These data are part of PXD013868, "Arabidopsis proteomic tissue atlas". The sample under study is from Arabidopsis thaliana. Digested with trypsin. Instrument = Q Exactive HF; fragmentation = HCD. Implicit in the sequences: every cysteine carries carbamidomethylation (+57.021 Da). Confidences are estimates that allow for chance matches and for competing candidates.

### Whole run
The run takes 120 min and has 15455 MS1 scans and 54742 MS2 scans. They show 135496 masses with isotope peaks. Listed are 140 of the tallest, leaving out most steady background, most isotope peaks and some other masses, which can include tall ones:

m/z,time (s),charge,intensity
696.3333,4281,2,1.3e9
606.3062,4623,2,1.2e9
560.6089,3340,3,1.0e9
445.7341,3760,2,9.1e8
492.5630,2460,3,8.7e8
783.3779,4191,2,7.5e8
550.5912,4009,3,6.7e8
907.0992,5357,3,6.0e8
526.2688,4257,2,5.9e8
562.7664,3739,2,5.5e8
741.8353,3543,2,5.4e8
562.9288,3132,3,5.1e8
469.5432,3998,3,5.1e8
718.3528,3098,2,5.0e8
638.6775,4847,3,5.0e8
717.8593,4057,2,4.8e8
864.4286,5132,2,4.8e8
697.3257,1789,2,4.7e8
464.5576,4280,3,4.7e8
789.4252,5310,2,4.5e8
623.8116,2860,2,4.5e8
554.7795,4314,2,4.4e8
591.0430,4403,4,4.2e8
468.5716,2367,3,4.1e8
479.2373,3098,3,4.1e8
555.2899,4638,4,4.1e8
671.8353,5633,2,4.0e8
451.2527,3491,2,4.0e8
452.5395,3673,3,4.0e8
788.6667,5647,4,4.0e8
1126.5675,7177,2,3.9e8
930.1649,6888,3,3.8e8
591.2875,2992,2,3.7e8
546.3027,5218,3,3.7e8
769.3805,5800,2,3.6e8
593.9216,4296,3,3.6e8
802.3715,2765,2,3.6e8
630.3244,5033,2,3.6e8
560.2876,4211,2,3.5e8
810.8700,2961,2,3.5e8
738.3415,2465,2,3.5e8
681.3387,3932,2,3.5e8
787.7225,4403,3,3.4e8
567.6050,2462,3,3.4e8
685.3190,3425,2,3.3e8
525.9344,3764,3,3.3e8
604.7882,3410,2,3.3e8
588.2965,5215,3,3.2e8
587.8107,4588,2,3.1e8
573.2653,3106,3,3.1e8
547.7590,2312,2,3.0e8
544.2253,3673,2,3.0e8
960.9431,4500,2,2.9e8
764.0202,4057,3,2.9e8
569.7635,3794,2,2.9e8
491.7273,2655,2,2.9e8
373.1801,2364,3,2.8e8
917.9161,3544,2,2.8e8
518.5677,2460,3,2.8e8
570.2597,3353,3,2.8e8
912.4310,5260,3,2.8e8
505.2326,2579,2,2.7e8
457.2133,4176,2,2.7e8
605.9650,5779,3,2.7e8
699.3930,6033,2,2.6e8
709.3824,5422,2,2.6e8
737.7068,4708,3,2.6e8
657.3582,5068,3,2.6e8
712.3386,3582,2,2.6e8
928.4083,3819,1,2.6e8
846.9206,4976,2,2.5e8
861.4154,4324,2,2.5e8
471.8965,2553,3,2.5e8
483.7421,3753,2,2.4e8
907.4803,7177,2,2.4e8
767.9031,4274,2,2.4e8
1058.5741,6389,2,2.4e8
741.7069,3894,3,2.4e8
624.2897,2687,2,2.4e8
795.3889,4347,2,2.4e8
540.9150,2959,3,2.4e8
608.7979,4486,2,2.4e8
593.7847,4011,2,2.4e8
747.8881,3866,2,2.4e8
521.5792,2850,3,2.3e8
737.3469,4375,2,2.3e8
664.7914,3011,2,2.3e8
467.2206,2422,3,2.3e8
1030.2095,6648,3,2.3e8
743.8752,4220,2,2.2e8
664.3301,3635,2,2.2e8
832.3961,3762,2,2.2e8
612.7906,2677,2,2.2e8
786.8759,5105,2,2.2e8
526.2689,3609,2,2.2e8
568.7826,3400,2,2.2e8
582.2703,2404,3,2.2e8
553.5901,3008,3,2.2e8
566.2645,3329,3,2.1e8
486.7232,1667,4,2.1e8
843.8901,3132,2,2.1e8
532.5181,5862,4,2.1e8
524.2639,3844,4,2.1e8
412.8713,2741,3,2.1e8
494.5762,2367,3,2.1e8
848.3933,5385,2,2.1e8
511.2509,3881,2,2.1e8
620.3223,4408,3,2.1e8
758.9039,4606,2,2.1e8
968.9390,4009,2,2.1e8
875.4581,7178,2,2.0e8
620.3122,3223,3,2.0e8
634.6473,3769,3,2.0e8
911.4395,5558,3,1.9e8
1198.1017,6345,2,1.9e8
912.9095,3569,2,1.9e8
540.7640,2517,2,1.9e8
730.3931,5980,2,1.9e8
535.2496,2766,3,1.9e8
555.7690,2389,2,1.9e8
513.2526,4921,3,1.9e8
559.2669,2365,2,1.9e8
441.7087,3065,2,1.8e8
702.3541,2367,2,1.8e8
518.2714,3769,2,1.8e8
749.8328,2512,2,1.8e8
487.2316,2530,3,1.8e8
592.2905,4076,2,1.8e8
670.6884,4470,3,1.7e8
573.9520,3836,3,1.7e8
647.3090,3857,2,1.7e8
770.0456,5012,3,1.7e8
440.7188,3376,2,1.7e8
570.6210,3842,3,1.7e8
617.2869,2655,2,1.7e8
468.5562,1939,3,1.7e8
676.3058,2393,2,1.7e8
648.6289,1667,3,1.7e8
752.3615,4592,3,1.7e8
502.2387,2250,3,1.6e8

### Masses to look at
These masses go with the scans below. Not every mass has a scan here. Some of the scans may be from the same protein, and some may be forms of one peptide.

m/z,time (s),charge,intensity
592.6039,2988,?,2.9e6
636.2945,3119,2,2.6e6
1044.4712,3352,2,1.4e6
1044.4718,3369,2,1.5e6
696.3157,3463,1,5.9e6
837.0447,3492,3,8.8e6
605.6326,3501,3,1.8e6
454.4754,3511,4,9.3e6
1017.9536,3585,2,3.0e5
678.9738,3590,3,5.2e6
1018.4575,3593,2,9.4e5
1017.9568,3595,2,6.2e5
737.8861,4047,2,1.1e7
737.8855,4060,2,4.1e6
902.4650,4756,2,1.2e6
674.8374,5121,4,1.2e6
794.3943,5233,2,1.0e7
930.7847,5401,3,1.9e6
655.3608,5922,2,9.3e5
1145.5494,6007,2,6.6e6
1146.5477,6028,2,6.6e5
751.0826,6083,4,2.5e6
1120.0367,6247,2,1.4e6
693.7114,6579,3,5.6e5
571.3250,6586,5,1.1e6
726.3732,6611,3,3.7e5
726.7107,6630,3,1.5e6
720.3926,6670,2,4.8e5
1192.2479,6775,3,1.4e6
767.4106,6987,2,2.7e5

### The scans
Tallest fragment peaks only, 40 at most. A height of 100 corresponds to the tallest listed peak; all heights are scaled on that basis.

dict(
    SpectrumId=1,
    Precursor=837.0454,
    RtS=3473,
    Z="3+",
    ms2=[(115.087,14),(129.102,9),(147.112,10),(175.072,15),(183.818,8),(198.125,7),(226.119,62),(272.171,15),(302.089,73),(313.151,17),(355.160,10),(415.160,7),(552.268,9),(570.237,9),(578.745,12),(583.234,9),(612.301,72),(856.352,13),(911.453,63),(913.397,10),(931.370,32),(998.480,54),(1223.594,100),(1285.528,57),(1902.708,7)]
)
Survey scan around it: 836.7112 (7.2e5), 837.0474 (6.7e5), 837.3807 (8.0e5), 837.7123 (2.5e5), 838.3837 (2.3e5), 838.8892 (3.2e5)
Interpretation: SSEASHSTSGPQEPQSPYVEEFK with an M+1 precursor (0.90)
Protein: Chaperone protein dnaJ 10 (ATJ10, Q8GYX8)
Fragment assignments: 147.112 -> y1; 552.268 -> y4; 911.453 -> y7; 998.480 -> y8; 1223.594 -> y10; 612.301 -> y10++; 175.072 -> b2; 931.370 -> b10; 578.745 -> b12++; 1285.528 -> b13; 129.102 -> y1-H2O; 856.352 -> b9-H2O; 570.237 -> b12-NH3++; 198.125 -> internal PQ-CO; 226.119 -> internal PQ; 313.151 -> internal PQS; 355.160 -> internal PQE

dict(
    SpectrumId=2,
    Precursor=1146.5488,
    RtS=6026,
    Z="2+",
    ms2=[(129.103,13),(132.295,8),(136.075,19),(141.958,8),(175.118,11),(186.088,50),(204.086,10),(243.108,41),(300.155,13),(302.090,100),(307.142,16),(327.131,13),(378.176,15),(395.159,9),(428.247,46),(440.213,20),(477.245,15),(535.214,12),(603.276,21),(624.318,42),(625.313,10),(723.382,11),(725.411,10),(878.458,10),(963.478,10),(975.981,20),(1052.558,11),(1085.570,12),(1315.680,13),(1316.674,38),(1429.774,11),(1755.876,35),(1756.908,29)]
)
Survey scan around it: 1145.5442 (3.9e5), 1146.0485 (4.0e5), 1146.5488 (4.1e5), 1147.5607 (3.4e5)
Interpretation: NAGYEPDNITYSQ[+0.9840]LVFGLCK with an M+2 precursor (0.45); else NAGYEPDN[+0.9840]ITYSQLVFGLCK with an M+2 precursor (0.35); else NAGYEPDNITYSQLVFGLCK with an M+3 precursor (0.05)
Protein: Pentatricopeptide repeat-containing protein At3g48250, chloroplastic (At3g48250, Q9STK5)
Fragment assignments, assuming the first: 307.142 -> y2; 477.245 -> y4; 624.318 -> y5; 723.382 -> y6; 1052.558 -> y9; 1316.674 -> y11; 1755.876 -> y15; 186.088 -> b2; 243.108 -> b3; 535.214 -> b5; 129.103 -> y1-H2O; 327.131 -> internal PDN; 440.213 -> internal PDNI; 136.075 -> immonium Y

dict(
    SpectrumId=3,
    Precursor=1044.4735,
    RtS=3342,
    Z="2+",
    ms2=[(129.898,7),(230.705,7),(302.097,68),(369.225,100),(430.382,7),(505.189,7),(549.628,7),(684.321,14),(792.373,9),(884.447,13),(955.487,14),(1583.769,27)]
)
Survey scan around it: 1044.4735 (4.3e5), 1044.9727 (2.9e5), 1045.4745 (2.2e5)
Interpretation: SESNSPSEDTVATVAEDPPR (0.90)
Protein: Golgin family A protein (C24_LOCUS18854, A0A5S9XV91)
Fragment assignments: 369.225 -> y3; 684.321 -> y6; 884.447 -> y8; 955.487 -> y9; 1583.769 -> y15; 792.373 -> y15++; 505.189 -> b5

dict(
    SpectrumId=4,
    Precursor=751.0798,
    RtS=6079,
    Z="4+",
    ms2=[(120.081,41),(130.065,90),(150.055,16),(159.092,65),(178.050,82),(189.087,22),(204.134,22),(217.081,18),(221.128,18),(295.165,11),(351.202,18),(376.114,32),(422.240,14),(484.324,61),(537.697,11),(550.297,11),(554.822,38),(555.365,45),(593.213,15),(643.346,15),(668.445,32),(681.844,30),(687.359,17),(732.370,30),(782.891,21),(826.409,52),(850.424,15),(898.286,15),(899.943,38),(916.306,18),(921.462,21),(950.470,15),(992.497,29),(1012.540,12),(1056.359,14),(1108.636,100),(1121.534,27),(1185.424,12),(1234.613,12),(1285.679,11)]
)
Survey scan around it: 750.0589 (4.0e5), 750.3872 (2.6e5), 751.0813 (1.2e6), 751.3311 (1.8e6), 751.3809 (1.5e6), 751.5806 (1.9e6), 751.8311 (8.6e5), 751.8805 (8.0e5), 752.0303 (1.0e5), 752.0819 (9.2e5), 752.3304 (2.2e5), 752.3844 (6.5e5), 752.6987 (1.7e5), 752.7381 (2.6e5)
Interpretation: EQGHCGSCWTFSTTGALEAAYHQAFGK (0.99)
Protein: Thiol protease aleurain-like (At3g45310, Q8RWQ9)
Fragment assignments: 204.134 -> y2; 351.202 -> y3; 422.240 -> y4; 550.297 -> y5; 687.359 -> y6; 850.424 -> y7; 921.462 -> y8; 992.497 -> y9; 1121.534 -> y10; 1234.613 -> y11; 681.844 -> y13++; 732.370 -> y14++; 782.891 -> y15++; 826.409 -> y16++; 899.943 -> y17++; 950.470 -> y18++; 916.306 -> b8; 898.286 -> b8-H2O; 1185.424 -> b10-H2O; 593.213 -> b10-H2O++; 189.087 -> internal ST; 120.081 -> immonium F; 159.092 -> immonium W

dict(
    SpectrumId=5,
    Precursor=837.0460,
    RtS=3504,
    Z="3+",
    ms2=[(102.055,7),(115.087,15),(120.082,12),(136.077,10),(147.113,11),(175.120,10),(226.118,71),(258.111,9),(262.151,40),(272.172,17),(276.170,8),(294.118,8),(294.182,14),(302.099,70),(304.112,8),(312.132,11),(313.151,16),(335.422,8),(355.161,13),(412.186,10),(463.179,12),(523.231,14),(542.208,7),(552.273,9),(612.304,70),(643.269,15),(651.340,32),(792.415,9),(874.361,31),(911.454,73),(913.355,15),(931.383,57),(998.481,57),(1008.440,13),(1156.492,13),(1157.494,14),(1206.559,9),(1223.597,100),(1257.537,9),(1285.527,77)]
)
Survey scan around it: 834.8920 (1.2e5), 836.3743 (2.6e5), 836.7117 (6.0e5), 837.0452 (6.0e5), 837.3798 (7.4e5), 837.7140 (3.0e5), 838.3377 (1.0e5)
Interpretation: SSEASHSTSGPQEPQSPYVEEFK with an M+1 precursor (0.99)
Protein: Chaperone protein dnaJ 10 (ATJ10, Q8GYX8)
Fragment assignments: 147.113 -> y1; 294.182 -> y2; 552.273 -> y4; 651.340 -> y5; 911.454 -> y7; 998.481 -> y8; 1223.597 -> y10; 612.304 -> y10++; 304.112 -> b3; 874.361 -> b9; 931.383 -> b10; 1156.492 -> b12; 1285.527 -> b13; 643.269 -> b13++; 276.170 -> y2-H2O; 1206.559 -> y10-NH3; 913.355 -> b10-H2O; 1257.537 -> a13; 226.118 -> internal PQ; 258.111 -> internal QE; 294.118 -> internal SHS-H2O; 312.132 -> internal SHS; 313.151 -> internal PQS; 355.161 -> internal PQE; 412.186 -> internal GPQE; 102.055 -> immonium E; 120.082 -> immonium F; 136.077 -> immonium Y; 1157.494 -> b12 M+1

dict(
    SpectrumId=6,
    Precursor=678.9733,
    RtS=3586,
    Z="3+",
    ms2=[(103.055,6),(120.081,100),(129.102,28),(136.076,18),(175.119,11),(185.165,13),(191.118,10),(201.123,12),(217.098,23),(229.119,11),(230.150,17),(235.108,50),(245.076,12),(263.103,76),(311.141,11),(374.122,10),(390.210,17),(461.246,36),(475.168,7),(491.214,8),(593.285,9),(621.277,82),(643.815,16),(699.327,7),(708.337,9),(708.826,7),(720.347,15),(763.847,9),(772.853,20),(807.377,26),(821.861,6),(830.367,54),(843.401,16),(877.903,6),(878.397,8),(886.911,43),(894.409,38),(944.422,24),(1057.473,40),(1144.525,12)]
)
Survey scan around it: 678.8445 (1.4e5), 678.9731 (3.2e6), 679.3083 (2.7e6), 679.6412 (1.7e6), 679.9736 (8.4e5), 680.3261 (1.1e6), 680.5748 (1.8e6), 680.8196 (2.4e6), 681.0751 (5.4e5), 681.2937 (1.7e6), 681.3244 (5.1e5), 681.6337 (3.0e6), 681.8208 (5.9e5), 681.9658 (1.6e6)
Interpretation: FDIDEETKYSSVCATNR (0.99)
Protein: Polyadenylate-binding protein-interacting protein 3 (CID3, Q8L793)
Fragment assignments: 175.119 -> y1; 390.210 -> y3; 461.246 -> y4; 621.277 -> y5; 311.141 -> y5++; 720.347 -> y6; 807.377 -> y7; 894.409 -> y8; 1057.473 -> y9; 593.285 -> y10++; 643.815 -> y11++; 708.337 -> y12++; 772.853 -> y13++; 830.367 -> y14++; 886.911 -> y15++; 944.422 -> y16++; 263.103 -> b2; 491.214 -> b4; 699.327 -> y12-H2O++; 763.847 -> y13-H2O++; 821.861 -> y14-NH3++; 877.903 -> y15-H2O++; 878.397 -> y15-NH3++; 235.108 -> a2; 201.123 -> internal DI-CO; 229.119 -> internal DI; 230.150 -> internal TK; 245.076 -> internal DE; 374.122 -> internal DEE; 475.168 -> internal DEET; 120.081 -> immonium F; 136.076 -> immonium Y

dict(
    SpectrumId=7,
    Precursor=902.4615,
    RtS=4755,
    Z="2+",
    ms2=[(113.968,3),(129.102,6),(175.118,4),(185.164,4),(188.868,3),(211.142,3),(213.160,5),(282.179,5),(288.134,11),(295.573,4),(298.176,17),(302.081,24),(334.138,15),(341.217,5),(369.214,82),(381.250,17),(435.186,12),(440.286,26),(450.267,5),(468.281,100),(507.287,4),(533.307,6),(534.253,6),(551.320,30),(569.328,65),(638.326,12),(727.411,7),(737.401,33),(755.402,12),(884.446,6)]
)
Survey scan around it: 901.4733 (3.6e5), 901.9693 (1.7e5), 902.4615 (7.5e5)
Interpretation: not identified

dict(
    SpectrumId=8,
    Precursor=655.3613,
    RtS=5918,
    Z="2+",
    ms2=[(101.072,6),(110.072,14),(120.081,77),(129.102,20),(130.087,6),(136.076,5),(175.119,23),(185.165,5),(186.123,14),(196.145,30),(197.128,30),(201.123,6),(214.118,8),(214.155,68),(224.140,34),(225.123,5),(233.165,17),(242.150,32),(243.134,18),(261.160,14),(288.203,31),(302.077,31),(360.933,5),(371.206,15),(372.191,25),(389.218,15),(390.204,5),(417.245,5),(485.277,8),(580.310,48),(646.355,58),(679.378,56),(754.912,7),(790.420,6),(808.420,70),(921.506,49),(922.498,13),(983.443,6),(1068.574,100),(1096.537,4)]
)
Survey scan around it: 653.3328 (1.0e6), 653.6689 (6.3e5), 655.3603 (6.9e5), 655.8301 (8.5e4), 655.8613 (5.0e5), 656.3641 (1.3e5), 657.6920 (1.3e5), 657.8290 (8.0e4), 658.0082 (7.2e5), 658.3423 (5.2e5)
Interpretation: QLFLEVYELR (0.99)
Protein: GPCR-type G protein 1 (GTG1, Q9XIP7)
Fragment assignments: 175.119 -> y1; 288.203 -> y2; 417.245 -> y3; 580.310 -> y4; 679.378 -> y5; 808.420 -> y6; 921.506 -> y7; 1068.574 -> y8; 242.150 -> b2; 389.218 -> b3; 224.140 -> b2-H2O; 225.123 -> b2-NH3; 371.206 -> b3-H2O; 372.191 -> b3-NH3; 485.277 -> b4-NH3; 101.072 -> a1; 214.155 -> a2; 646.355 -> p-H2O++; 233.165 -> internal LF-CO; 243.134 -> internal LE; 261.160 -> internal LF; 390.204 -> internal FLE; 120.081 -> immonium F; 136.076 -> immonium Y

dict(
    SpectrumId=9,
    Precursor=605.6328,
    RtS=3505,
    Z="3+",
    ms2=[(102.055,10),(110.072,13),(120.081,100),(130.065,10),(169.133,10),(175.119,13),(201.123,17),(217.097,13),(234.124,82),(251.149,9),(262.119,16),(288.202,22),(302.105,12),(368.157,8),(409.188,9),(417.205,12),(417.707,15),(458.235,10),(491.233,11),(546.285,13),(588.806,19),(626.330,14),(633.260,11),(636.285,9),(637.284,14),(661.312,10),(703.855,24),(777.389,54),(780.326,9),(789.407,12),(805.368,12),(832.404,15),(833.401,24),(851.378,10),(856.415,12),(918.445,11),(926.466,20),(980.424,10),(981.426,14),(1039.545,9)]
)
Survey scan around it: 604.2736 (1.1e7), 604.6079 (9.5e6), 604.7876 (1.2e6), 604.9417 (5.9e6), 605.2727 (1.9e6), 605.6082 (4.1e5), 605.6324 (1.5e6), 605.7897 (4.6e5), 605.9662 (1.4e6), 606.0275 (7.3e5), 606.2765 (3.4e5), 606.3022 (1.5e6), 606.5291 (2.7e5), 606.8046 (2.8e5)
Interpretation: NFFTEHIHKDEEIR (0.99)
Protein: Acireductone dioxygenase 4 (ARD4, Q8H185)
Fragment assignments: 175.119 -> y1; 288.202 -> y2; 546.285 -> y4; 661.312 -> y5; 789.407 -> y6; 926.466 -> y7; 1039.545 -> y8; 588.806 -> y9++; 703.855 -> y11++; 777.389 -> y12++; 262.119 -> b2; 409.188 -> b3; 234.124 -> a2; 251.149 -> internal HI; 368.157 -> internal TEH; 102.055 -> immonium E; 110.072 -> immonium H; 120.081 -> immonium F

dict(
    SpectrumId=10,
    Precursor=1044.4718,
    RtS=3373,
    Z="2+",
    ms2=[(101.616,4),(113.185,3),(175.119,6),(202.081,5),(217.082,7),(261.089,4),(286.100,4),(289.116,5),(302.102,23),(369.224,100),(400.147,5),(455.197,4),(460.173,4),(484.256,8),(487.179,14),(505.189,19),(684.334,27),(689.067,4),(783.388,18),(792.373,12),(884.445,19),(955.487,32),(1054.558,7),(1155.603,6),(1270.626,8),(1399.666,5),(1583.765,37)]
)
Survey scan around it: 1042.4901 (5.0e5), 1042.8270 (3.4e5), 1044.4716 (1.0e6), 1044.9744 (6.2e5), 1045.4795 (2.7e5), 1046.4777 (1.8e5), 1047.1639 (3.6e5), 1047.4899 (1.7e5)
The same precursor as scan 3. Recurring here: scan 3's b5, y3, y6, y8, y9, y15 and y15++.
Interpretation: SESNSPSEDTVATVAEDPPR (0.99)
Protein: Golgin family A protein (C24_LOCUS18854, A0A5S9XV91)
Fragment assignments: 175.119 -> y1; 369.224 -> y3; 484.256 -> y4; 684.334 -> y6; 783.388 -> y7; 884.445 -> y8; 955.487 -> y9; 1054.558 -> y10; 1155.603 -> y11; 1270.626 -> y12; 1399.666 -> y13; 1583.765 -> y15; 792.373 -> y15++; 217.082 -> b2; 505.189 -> b5; 286.100 -> b3-H2O; 400.147 -> b4-H2O; 487.179 -> b5-H2O; 202.081 -> internal SN; 289.116 -> internal SNS

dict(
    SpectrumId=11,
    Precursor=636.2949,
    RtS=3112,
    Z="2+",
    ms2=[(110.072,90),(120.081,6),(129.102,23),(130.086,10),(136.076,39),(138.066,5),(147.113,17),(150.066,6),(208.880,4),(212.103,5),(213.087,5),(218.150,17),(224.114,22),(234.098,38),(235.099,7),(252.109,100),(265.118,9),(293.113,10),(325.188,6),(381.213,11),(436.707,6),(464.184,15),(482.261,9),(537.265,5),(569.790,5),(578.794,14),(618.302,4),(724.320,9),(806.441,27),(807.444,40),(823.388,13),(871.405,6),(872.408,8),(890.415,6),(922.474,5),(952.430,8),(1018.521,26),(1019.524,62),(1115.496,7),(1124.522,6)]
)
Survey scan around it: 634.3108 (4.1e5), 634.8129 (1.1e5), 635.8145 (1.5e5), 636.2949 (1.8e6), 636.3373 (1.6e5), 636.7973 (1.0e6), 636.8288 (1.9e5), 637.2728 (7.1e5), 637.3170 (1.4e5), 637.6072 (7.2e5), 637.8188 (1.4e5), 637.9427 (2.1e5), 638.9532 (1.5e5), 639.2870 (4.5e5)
Interpretation: GVYEVEMSETK (0.99)
Protein: hypothetical protein (AT9943_LOCUS11979, A0A7G2EN69)
Fragment assignments: 147.113 -> y1; 724.320 -> y6; 823.388 -> y7; 952.430 -> y8; 1115.496 -> y9; 130.086 -> y1-NH3; 129.102 -> a2; 136.076 -> immonium Y

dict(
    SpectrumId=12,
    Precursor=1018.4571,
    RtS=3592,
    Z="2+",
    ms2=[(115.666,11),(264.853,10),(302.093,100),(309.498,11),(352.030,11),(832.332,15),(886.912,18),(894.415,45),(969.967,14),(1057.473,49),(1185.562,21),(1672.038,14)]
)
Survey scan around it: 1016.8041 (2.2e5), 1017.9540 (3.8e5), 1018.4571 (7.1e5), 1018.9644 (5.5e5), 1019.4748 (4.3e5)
Interpretation: FDIDEETKYSSVCATNR with an M+1 precursor (0.90)
Protein: Polyadenylate-binding protein-interacting protein 3 (CID3, Q8L793)
Fragment assignments: 894.415 -> y8; 1057.473 -> y9; 1185.562 -> y10; 886.912 -> y15++; 832.332 -> b7-H2O

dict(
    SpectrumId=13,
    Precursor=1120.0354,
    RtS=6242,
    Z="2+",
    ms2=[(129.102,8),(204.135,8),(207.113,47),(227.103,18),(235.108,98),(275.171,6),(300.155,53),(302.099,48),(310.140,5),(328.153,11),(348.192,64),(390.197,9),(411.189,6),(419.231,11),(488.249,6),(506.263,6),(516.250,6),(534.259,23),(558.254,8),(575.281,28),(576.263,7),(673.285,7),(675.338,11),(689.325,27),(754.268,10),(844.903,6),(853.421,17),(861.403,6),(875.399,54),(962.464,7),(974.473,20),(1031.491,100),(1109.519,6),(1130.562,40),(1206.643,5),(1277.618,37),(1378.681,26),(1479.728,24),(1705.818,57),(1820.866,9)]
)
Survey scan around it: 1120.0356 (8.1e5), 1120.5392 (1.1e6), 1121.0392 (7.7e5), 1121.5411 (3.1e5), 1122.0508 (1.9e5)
Interpretation: SFLADPETTFVGVWNGQDAGK (0.99)
Protein: 3'-5' exonuclease domain-containing protein (AN1_LOCUS12565, A0A654F833)
Fragment assignments: 204.135 -> y2; 275.171 -> y3; 390.197 -> y4; 575.281 -> y6; 689.325 -> y7; 875.399 -> y8; 974.473 -> y9; 1031.491 -> y10; 516.250 -> y10++; 1130.562 -> y11; 1277.618 -> y12; 1378.681 -> y13; 1479.728 -> y14; 1705.818 -> y16; 853.421 -> y16++; 1820.866 -> y17; 235.108 -> b2; 348.192 -> b3; 419.231 -> b4; 534.259 -> b5; 861.403 -> b8; 1109.519 -> b10; 129.102 -> y1-H2O; 558.254 -> y6-NH3; 844.903 -> y16-NH3++; 207.113 -> a2; 506.263 -> a5; 227.103 -> internal PE; 300.155 -> internal LAD; 310.140 -> internal PET-H2O; 328.153 -> internal PET; 675.338 -> internal PETTFV

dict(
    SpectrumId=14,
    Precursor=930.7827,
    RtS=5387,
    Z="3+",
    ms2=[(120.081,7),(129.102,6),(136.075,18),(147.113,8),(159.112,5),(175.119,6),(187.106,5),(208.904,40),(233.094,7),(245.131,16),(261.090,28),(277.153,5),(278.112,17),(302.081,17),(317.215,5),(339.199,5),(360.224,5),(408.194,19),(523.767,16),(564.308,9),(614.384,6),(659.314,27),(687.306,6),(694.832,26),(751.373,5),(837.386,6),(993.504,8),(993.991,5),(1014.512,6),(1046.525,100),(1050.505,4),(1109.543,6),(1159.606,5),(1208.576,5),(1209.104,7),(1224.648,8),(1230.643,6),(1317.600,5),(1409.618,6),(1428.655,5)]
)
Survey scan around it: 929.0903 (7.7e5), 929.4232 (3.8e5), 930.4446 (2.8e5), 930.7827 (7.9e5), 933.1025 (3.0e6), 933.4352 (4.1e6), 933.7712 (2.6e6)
Interpretation: unassigned

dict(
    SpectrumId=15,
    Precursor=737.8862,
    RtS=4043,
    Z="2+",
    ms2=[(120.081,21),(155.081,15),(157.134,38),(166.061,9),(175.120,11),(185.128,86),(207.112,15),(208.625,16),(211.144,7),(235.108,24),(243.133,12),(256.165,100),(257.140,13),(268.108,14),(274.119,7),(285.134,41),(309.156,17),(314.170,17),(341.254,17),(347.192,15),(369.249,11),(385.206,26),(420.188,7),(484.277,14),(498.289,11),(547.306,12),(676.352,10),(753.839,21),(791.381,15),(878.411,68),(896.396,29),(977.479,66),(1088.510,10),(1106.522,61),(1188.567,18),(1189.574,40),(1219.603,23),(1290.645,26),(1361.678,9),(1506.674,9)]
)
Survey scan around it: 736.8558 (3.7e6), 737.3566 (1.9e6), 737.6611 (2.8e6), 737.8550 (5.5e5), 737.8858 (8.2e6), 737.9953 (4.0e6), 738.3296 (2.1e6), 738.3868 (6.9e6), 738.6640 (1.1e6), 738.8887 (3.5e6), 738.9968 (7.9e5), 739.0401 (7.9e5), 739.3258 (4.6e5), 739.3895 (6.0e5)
Interpretation: IAALEVSDESLAEK (0.99)
Protein: Indole-3-acetic acid-amido synthetase GH3.6 (GH3.6, Q9LSQ4)
Fragment assignments: 347.192 -> y3; 547.306 -> y5; 676.352 -> y6; 791.381 -> y7; 878.411 -> y8; 977.479 -> y9; 1106.522 -> y10; 1219.603 -> y11; 1290.645 -> y12; 1361.678 -> y13; 185.128 -> b2; 256.165 -> b3; 369.249 -> b4; 498.289 -> b5; 1088.510 -> y10-H2O; 157.134 -> a2; 341.254 -> a4; 243.133 -> internal LE; 314.170 -> internal ALE; 385.206 -> internal AALE

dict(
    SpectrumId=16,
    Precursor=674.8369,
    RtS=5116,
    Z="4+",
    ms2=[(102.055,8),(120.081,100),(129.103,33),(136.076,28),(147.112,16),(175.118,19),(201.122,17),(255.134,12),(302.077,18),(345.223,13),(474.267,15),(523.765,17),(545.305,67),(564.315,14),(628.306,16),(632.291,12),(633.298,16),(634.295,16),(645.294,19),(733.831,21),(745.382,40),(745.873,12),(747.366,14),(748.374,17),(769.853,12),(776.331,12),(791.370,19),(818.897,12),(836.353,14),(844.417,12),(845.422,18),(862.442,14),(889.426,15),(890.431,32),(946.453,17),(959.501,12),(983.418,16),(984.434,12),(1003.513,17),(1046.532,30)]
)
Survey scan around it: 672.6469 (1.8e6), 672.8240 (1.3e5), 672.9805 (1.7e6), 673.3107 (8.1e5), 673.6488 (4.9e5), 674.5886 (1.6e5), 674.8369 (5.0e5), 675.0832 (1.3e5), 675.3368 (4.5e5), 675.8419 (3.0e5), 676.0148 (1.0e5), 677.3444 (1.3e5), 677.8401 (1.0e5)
Interpretation: DRLNEYVINKDEFISNAEAEVAR with an M+1 precursor (0.95)
Protein: Chaperone protein dnaJ 10 (ATJ10, Q8GYX8)
Fragment assignments: 175.118 -> y1; 345.223 -> y3; 474.267 -> y4; 545.305 -> y5; 745.382 -> y7; 946.453 -> y9; 628.306 -> b5; 791.370 -> b6; 890.431 -> b7; 1003.513 -> b8; 818.897 -> b13++; 862.442 -> a7; 201.122 -> internal IS; 102.055 -> immonium E; 120.081 -> immonium F; 136.076 -> immonium Y

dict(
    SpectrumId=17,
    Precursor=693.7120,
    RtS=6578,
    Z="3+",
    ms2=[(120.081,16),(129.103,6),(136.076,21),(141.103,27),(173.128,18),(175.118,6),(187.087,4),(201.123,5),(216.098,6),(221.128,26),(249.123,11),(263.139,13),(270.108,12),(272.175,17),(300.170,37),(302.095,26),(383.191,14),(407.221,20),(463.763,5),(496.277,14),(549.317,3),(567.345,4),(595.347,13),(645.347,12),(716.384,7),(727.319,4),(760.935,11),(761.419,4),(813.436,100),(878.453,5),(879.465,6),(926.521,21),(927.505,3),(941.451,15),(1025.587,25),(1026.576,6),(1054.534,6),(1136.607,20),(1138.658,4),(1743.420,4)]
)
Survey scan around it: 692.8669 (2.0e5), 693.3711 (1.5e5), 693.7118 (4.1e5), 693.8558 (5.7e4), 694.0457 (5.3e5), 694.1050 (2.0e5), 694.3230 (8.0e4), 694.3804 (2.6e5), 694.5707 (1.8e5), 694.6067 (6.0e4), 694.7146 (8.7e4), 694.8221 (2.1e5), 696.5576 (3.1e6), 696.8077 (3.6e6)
Interpretation: IWMQPGDLIVLPAGIYHR (0.99)
Protein: Acireductone dioxygenase 4 (ARD4, Q8H185)
Fragment assignments: 175.118 -> y1; 645.347 -> y5; 716.384 -> y6; 813.436 -> y7; 407.221 -> y7++; 926.521 -> y8; 463.763 -> y8++; 1025.587 -> y9; 1138.658 -> y10; 760.935 -> y14++; 300.170 -> b2; 941.451 -> b8; 1054.534 -> b9; 272.175 -> a2; 270.108 -> internal PGD; 383.191 -> internal PGDL; 496.277 -> internal PGDLI; 595.347 -> internal PGDLIV; 136.076 -> immonium Y

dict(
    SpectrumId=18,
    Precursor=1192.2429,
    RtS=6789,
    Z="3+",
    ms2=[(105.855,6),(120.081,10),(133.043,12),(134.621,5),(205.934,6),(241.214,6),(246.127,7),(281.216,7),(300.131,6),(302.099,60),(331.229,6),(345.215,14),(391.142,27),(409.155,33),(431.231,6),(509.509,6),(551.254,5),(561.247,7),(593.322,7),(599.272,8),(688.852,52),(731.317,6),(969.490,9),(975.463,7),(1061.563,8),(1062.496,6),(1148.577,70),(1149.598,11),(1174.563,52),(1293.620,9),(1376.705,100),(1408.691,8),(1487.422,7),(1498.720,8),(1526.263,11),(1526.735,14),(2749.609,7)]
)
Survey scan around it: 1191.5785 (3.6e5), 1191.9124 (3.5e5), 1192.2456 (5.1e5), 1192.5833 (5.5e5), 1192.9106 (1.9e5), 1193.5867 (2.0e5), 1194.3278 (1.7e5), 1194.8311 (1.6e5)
Interpretation: FTCLGPDLFEGDQKPQYTVPPNVWFGSFPTK with an M+2 precursor (0.30); else FTCLGPDLFEGDQ[+0.9840]KPQYTVPPNVWFGSFPTK with an M+1 precursor (0.15); else FTCLGPDLFEGDQKPQ[+0.9840]YTVPPNVWFGSFPTK with an M+1 precursor (0.15)
Protein: F14D16.29 (Q9LMB4), if the peptide is right
Fragment assignments, assuming the first: 345.215 -> y3; 969.490 -> y8; 1376.705 -> y12; 688.852 -> y12++; 1526.263 -> y27++; 409.155 -> b3; 391.142 -> b3-H2O; 561.247 -> b5-H2O; 1293.620 -> b23-H2O++; 302.099 -> internal EGD; 120.081 -> immonium F; 133.043 -> immonium C(cam)

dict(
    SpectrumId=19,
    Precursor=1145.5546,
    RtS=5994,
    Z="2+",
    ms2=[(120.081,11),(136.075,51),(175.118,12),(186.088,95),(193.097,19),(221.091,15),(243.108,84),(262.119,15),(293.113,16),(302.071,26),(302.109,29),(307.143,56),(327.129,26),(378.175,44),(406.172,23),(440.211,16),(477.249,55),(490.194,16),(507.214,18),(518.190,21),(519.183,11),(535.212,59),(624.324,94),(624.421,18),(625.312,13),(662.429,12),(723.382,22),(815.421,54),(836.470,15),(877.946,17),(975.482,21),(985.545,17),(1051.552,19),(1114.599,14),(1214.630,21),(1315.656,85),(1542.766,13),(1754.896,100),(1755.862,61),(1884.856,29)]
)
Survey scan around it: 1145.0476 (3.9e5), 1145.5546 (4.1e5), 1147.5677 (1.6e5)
Interpretation: NAGYEPDNITYSQLVFGLCK with an M+1 precursor (0.98)
Protein: Pentatricopeptide repeat-containing protein At3g48250, chloroplastic (At3g48250, Q9STK5)
Fragment assignments: 307.143 -> y2; 477.249 -> y4; 624.324 -> y5; 723.382 -> y6; 836.470 -> y7; 1051.552 -> y9; 1214.630 -> y10; 1315.656 -> y11; 1754.896 -> y15; 877.946 -> y15++; 186.088 -> b2; 243.108 -> b3; 406.172 -> b4; 535.212 -> b5; 518.190 -> b5-NH3; 378.175 -> a4; 193.097 -> internal GY-CO; 221.091 -> internal GY; 293.113 -> internal YE; 327.129 -> internal PDN; 440.211 -> internal PDNI; 120.081 -> immonium F; 136.075 -> immonium Y

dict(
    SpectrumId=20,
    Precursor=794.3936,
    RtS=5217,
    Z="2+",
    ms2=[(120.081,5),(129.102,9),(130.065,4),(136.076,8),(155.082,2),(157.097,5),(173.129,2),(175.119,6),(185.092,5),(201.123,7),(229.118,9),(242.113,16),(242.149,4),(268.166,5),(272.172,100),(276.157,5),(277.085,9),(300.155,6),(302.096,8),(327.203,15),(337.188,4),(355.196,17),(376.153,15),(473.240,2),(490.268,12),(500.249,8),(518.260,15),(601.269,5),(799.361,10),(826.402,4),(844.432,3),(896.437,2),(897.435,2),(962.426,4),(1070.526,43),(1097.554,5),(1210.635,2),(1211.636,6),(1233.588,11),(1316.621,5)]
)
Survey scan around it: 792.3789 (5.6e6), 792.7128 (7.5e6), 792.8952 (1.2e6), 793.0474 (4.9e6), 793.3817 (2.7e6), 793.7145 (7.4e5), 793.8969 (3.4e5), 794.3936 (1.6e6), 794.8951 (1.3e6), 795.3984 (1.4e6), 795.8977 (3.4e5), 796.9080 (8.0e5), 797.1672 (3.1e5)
Interpretation: SPGLYPEGLTWDPR (0.99)
Protein: hypothetical protein (AT9943_LOCUS6093, A0A7G2E7W8)
Fragment assignments: 175.119 -> y1; 272.172 -> y2; 844.432 -> y7; 1070.526 -> y9; 1233.588 -> y10; 185.092 -> b2; 242.113 -> b3; 355.196 -> b4; 518.260 -> b5; 1316.621 -> b12; 337.188 -> b4-H2O; 500.249 -> b5-H2O; 157.097 -> a2; 327.203 -> a4; 490.268 -> a5; 155.082 -> internal PG; 268.166 -> internal PGL; 300.155 -> internal EGL; 136.076 -> immonium Y

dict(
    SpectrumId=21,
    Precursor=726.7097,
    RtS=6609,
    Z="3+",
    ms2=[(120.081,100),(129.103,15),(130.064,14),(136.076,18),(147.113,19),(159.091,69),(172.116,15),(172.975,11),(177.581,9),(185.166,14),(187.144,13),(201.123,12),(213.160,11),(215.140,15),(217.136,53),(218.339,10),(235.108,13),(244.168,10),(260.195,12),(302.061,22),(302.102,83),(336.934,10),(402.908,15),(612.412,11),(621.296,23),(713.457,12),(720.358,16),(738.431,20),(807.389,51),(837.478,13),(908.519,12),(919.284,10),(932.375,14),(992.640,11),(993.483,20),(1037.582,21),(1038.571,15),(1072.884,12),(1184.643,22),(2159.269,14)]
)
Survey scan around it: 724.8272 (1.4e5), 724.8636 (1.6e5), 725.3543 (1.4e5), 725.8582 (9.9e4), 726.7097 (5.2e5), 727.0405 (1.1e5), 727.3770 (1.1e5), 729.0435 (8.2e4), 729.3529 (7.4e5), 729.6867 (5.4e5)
Interpretation: VLARPNSVAEFWSVVDEMK with an M+1 precursor (0.99)
Protein: Pentatricopeptide repeat-containing protein At3g48250, chloroplastic (At3g48250, Q9STK5)
Fragment assignments: 147.113 -> y1; 621.296 -> y5; 720.358 -> y6; 807.389 -> y7; 993.483 -> y8; 213.160 -> b2; 738.431 -> b7; 837.478 -> b8; 908.519 -> b9; 1037.582 -> b10; 1184.643 -> b11; 129.103 -> y1-H2O; 185.166 -> a2; 120.081 -> immonium F; 159.091 -> immonium W

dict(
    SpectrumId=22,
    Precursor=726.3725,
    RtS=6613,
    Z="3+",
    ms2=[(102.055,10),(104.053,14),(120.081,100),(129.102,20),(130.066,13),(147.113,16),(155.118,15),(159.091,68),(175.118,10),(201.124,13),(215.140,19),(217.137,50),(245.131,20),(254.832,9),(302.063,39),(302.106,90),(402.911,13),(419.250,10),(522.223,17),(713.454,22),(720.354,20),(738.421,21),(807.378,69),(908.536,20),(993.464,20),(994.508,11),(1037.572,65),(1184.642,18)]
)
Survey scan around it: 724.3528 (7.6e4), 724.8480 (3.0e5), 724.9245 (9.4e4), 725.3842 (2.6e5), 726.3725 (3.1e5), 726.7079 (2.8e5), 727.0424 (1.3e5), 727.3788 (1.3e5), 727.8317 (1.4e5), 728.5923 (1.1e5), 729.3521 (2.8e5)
Interpretation: VLARPNSVAEFWSVVDEMK (0.99)
Protein: Pentatricopeptide repeat-containing protein At3g48250, chloroplastic (At3g48250, Q9STK5)
Fragment assignments: 147.113 -> y1; 522.223 -> y4; 720.354 -> y6; 807.378 -> y7; 993.464 -> y8; 738.421 -> b7; 419.250 -> b8++; 908.536 -> b9; 1037.572 -> b10; 1184.642 -> b11; 129.102 -> y1-H2O; 102.055 -> immonium E; 104.053 -> immonium M; 120.081 -> immonium F; 159.091 -> immonium W

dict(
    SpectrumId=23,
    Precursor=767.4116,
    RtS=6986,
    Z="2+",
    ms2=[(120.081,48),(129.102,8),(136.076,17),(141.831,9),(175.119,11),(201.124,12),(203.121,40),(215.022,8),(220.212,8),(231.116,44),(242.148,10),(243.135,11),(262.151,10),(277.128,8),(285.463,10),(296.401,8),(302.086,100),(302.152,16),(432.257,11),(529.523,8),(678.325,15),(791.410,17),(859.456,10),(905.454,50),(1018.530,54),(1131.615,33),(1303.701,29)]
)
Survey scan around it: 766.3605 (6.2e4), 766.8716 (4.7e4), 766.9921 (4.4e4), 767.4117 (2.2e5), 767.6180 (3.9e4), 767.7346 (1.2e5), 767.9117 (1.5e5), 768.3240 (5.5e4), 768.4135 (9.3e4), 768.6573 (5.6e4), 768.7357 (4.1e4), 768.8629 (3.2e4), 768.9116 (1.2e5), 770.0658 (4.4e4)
Interpretation: MVATLLNLMDGISR (0.99)
Protein: Calmodulin-interacting protein 111 (CIP111, Q9LET7)
Fragment assignments: 175.119 -> y1; 262.151 -> y2; 432.257 -> y4; 678.325 -> y6; 791.410 -> y7; 905.454 -> y8; 1018.530 -> y9; 1131.615 -> y10; 1303.701 -> y12; 231.116 -> b2; 302.152 -> b3; 203.121 -> a2; 201.124 -> internal IS

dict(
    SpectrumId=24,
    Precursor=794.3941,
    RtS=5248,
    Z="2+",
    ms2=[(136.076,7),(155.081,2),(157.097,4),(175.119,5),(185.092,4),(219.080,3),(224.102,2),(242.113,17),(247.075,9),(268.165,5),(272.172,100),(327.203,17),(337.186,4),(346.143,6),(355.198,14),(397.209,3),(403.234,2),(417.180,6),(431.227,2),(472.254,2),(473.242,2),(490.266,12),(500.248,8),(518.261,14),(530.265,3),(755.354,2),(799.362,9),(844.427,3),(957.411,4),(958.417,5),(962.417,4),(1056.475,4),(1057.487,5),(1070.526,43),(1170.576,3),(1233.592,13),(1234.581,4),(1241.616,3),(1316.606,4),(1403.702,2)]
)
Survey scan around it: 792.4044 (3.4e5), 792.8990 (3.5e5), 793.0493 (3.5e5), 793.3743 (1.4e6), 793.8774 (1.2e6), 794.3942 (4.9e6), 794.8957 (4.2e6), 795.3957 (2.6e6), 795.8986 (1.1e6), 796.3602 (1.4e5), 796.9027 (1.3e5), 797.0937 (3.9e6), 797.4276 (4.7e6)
Same precursor as scan 20. Recurring here: scan 20's b4, b5, b12, y1, y2, y7, y9 and y10.
Interpretation: SPGLYPEGLTWDPR (0.99)
Protein: hypothetical protein (AT9943_LOCUS6093, A0A7G2E7W8)
Fragment assignments: 175.119 -> y1; 272.172 -> y2; 844.427 -> y7; 1070.526 -> y9; 1233.592 -> y10; 1403.702 -> y12; 185.092 -> b2; 242.113 -> b3; 355.198 -> b4; 518.261 -> b5; 1316.606 -> b12; 224.102 -> b3-H2O; 337.186 -> b4-H2O; 500.248 -> b5-H2O; 157.097 -> a2; 327.203 -> a4; 490.266 -> a5; 155.081 -> internal PG; 268.165 -> internal PGL; 397.209 -> internal PEGL; 431.227 -> internal PGLY; 136.076 -> immonium Y

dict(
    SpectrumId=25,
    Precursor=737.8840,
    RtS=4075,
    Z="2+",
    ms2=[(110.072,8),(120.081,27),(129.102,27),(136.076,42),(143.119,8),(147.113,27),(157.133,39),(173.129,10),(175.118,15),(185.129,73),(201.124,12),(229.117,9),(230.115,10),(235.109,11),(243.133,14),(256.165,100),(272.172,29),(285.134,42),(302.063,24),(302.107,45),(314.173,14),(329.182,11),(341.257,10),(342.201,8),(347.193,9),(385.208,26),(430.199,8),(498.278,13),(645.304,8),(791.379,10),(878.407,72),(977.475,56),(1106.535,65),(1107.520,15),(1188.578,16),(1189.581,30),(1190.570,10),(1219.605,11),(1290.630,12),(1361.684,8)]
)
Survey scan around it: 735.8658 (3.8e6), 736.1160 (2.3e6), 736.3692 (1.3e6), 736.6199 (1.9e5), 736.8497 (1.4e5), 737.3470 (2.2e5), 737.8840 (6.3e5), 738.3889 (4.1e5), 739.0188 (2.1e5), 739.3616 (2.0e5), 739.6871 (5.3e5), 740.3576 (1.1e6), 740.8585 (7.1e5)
The same precursor as scan 15. Shared peaks include scan 15's y3, y7, y8, y9, y10, y11, y12 and y13.
Interpretation: IAALEVSDESLAEK (0.99)
Protein: Indole-3-acetic acid-amido synthetase GH3.6 (GH3.6, Q9LSQ4)
Fragment assignments: 147.113 -> y1; 347.193 -> y3; 791.379 -> y7; 878.407 -> y8; 977.475 -> y9; 1106.535 -> y10; 1219.605 -> y11; 1290.630 -> y12; 1361.684 -> y13; 185.129 -> b2; 256.165 -> b3; 129.102 -> y1-H2O; 329.182 -> y3-H2O; 157.133 -> a2; 173.129 -> internal SL-CO; 201.124 -> internal SL; 229.117 -> internal EV; 243.133 -> internal LE; 314.173 -> internal ALE; 342.201 -> internal LEV; 385.208 -> internal AALE

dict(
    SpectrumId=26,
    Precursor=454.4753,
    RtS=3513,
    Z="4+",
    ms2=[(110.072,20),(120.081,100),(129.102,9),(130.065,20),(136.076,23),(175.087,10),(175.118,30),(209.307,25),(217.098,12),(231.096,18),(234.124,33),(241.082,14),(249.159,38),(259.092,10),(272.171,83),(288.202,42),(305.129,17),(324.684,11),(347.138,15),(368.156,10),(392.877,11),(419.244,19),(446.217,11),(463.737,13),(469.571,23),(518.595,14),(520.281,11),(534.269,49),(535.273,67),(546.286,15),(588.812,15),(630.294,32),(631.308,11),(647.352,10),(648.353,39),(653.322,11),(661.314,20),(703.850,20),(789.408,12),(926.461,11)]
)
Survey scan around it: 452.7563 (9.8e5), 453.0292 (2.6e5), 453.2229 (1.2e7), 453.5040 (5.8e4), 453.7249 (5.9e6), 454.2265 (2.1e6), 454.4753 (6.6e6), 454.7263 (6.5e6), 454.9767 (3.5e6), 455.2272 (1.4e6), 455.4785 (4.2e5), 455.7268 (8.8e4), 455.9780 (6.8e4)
The same neutral mass as scan 9, at another charge and at about the same time. The peaks in common include scan 9's y1, y2, y4, y5, y6, y7, y9++ and y11++.
Interpretation: NFFTEHIHKDEEIR (0.99)
Protein: Acireductone dioxygenase 4 (ARD4, Q8H185)
Fragment assignments: 175.118 -> y1; 288.202 -> y2; 546.286 -> y4; 661.314 -> y5; 789.408 -> y6; 926.461 -> y7; 463.737 -> y7++; 520.281 -> y8++; 588.812 -> y9++; 392.877 -> y9+++; 653.322 -> y10++; 703.850 -> y11++; 469.571 -> y11+++; 518.595 -> y12+++; 234.124 -> a2; 231.096 -> internal TE; 241.082 -> internal EE-H2O; 259.092 -> internal EE; 368.156 -> internal TEH; 110.072 -> immonium H; 120.081 -> immonium F

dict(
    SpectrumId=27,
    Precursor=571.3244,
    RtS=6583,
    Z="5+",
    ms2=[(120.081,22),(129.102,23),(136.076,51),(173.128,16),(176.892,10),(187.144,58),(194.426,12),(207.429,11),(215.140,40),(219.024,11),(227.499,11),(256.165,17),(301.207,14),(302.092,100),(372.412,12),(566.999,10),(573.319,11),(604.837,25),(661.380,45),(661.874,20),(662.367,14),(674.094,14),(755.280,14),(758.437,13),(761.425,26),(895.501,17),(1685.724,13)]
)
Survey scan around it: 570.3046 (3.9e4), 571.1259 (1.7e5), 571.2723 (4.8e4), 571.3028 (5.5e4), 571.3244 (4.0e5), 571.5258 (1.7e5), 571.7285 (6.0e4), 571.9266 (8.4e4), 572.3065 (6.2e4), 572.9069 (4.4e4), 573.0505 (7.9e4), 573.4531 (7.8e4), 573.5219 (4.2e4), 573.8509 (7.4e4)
Interpretation: ITIFGNKLDSLQSLLAEIHGKPISEK with an M+1 precursor (0.85)
Protein: Syntaxin-51 (SYP51, Q9SA23)
Fragment assignments: 573.319 -> y5; 758.437 -> y7; 895.501 -> y8; 604.837 -> y11++; 661.380 -> y12++; 761.425 -> y14++; 215.140 -> b2; 129.102 -> y1-H2O; 187.144 -> a2; 120.081 -> immonium F

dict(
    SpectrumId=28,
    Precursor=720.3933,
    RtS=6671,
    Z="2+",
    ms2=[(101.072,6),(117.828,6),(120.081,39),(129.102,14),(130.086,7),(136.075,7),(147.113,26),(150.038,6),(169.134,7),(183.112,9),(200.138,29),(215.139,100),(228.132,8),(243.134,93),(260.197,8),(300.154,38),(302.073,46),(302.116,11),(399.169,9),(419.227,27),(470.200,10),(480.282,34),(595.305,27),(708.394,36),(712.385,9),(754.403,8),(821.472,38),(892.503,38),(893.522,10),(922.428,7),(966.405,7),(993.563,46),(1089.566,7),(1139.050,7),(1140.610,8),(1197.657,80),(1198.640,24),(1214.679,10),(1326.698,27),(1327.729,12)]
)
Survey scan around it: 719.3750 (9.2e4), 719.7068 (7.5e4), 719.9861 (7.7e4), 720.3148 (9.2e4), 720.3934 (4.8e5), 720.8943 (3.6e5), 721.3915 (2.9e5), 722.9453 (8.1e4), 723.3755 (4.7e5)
Interpretation: IEGFTALLDGYIK (0.99)
Protein: Pentatricopeptide repeat-containing protein At2g22070 (PCMP-H41, Q9SHZ8)
Fragment assignments: 147.113 -> y1; 260.197 -> y2; 480.282 -> y4; 595.305 -> y5; 708.394 -> y6; 821.472 -> y7; 892.503 -> y8; 993.563 -> y9; 1197.657 -> y11; 1326.698 -> y12; 243.134 -> b2; 300.154 -> b3; 129.102 -> y1-H2O; 130.086 -> y1-NH3; 215.139 -> a2; 120.081 -> immonium F; 136.075 -> immonium Y

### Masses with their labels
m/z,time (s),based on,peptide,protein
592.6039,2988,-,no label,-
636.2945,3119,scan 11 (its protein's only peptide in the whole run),GVYEVEMSETK,hypothetical protein (A0A7G2EN69) (rests on one peptide)
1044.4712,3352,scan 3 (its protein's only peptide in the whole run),SESNSPSEDTVATVAEDPPR,Golgin family A protein (A0A5S9XV91) (rests on one peptide)
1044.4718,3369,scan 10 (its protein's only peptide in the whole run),SESNSPSEDTVATVAEDPPR,Golgin family A protein (A0A5S9XV91) (rests on one peptide)
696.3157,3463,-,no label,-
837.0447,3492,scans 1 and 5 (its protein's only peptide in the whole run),SSEASHSTSGPQEPQSPYVEEFK with an M+1 precursor,ATJ10 (rests on one peptide)
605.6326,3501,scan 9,NFFTEHIHKDEEIR,ARD4
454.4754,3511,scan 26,NFFTEHIHKDEEIR,ARD4
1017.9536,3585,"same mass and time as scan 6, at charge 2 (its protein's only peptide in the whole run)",FDIDEETKYSSVCATNR,CID3 (rests on one peptide)
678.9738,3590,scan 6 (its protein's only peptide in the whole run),FDIDEETKYSSVCATNR,CID3 (rests on one peptide)
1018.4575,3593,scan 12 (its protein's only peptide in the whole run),FDIDEETKYSSVCATNR with an M+1 precursor,CID3 (rests on one peptide)
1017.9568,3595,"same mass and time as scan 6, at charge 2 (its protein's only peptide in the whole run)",FDIDEETKYSSVCATNR,CID3 (rests on one peptide)
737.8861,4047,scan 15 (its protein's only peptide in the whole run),IAALEVSDESLAEK,GH3.6 (rests on one peptide)
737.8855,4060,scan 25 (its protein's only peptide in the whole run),IAALEVSDESLAEK,GH3.6 (rests on one peptide)
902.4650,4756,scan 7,no label,-
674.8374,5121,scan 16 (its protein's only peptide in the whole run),DRLNEYVINKDEFISNAEAEVAR with an M+1 precursor,ATJ10 (rests on one peptide)
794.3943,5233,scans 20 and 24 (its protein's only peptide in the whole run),SPGLYPEGLTWDPR,hypothetical protein (A0A7G2E7W8) (rests on one peptide)
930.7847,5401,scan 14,no label,-
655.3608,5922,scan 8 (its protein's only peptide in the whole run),QLFLEVYELR,GTG1 (rests on one peptide)
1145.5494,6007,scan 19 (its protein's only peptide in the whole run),NAGYEPDNITYSQLVFGLCK with an M+1 precursor,At3g48250 (rests on one peptide)
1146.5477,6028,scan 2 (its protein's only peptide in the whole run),NAGYEPDNITYSQ[+0.9840]LVFGLCK with an M+2 precursor (uncertain),At3g48250 (rests on one peptide)
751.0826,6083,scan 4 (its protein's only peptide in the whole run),EQGHCGSCWTFSTTGALEAAYHQAFGK,At3g45310 (rests on one peptide)
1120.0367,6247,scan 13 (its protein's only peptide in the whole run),SFLADPETTFVGVWNGQDAGK,3'-5' exonuclease domain-containing protein (A0A654F833) (rests on one peptide)
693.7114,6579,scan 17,IWMQPGDLIVLPAGIYHR,ARD4
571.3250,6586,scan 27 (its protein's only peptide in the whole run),ITIFGNKLDSLQSLLAEIHGKPISEK with an M+1 precursor,SYP51 (rests on one peptide)
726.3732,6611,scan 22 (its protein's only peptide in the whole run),VLARPNSVAEFWSVVDEMK,At3g48250 (rests on one peptide)
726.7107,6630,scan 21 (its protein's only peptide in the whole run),VLARPNSVAEFWSVVDEMK with an M+1 precursor,At3g48250 (rests on one peptide)
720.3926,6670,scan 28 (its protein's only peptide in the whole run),IEGFTALLDGYIK,PCMP-H41 (rests on one peptide)
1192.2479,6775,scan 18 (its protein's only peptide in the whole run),FTCLGPDLFEGDQKPQYTVPPNVWFGSFPTK with an M+2 precursor (only a guess),"F14D16.29 (Q9LMB4), if the peptide is right (rests on one peptide)"
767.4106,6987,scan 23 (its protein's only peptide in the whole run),MVATLLNLMDGISR,CIP111 (rests on one peptide)

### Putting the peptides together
- Scans 1, 5 and 16: 2 peptides of Chaperone protein dnaJ 10 (ATJ10, Q8GYX8). These scans cover residues 146-168 and 348-370 of its 398 residues.
- Scans 2, 19, 21 and 22: 2 peptides of Pentatricopeptide repeat-containing protein At3g48250, chloroplastic (At3g48250, Q9STK5). These scans cover residues 272-290 and 398-417 of its 621 residues.
- Scans 9, 17 and 26: 2 peptides of Acireductone dioxygenase 4 (ARD4, Q8H185). These scans cover residues 84-97 and 118-135 of its 187 residues.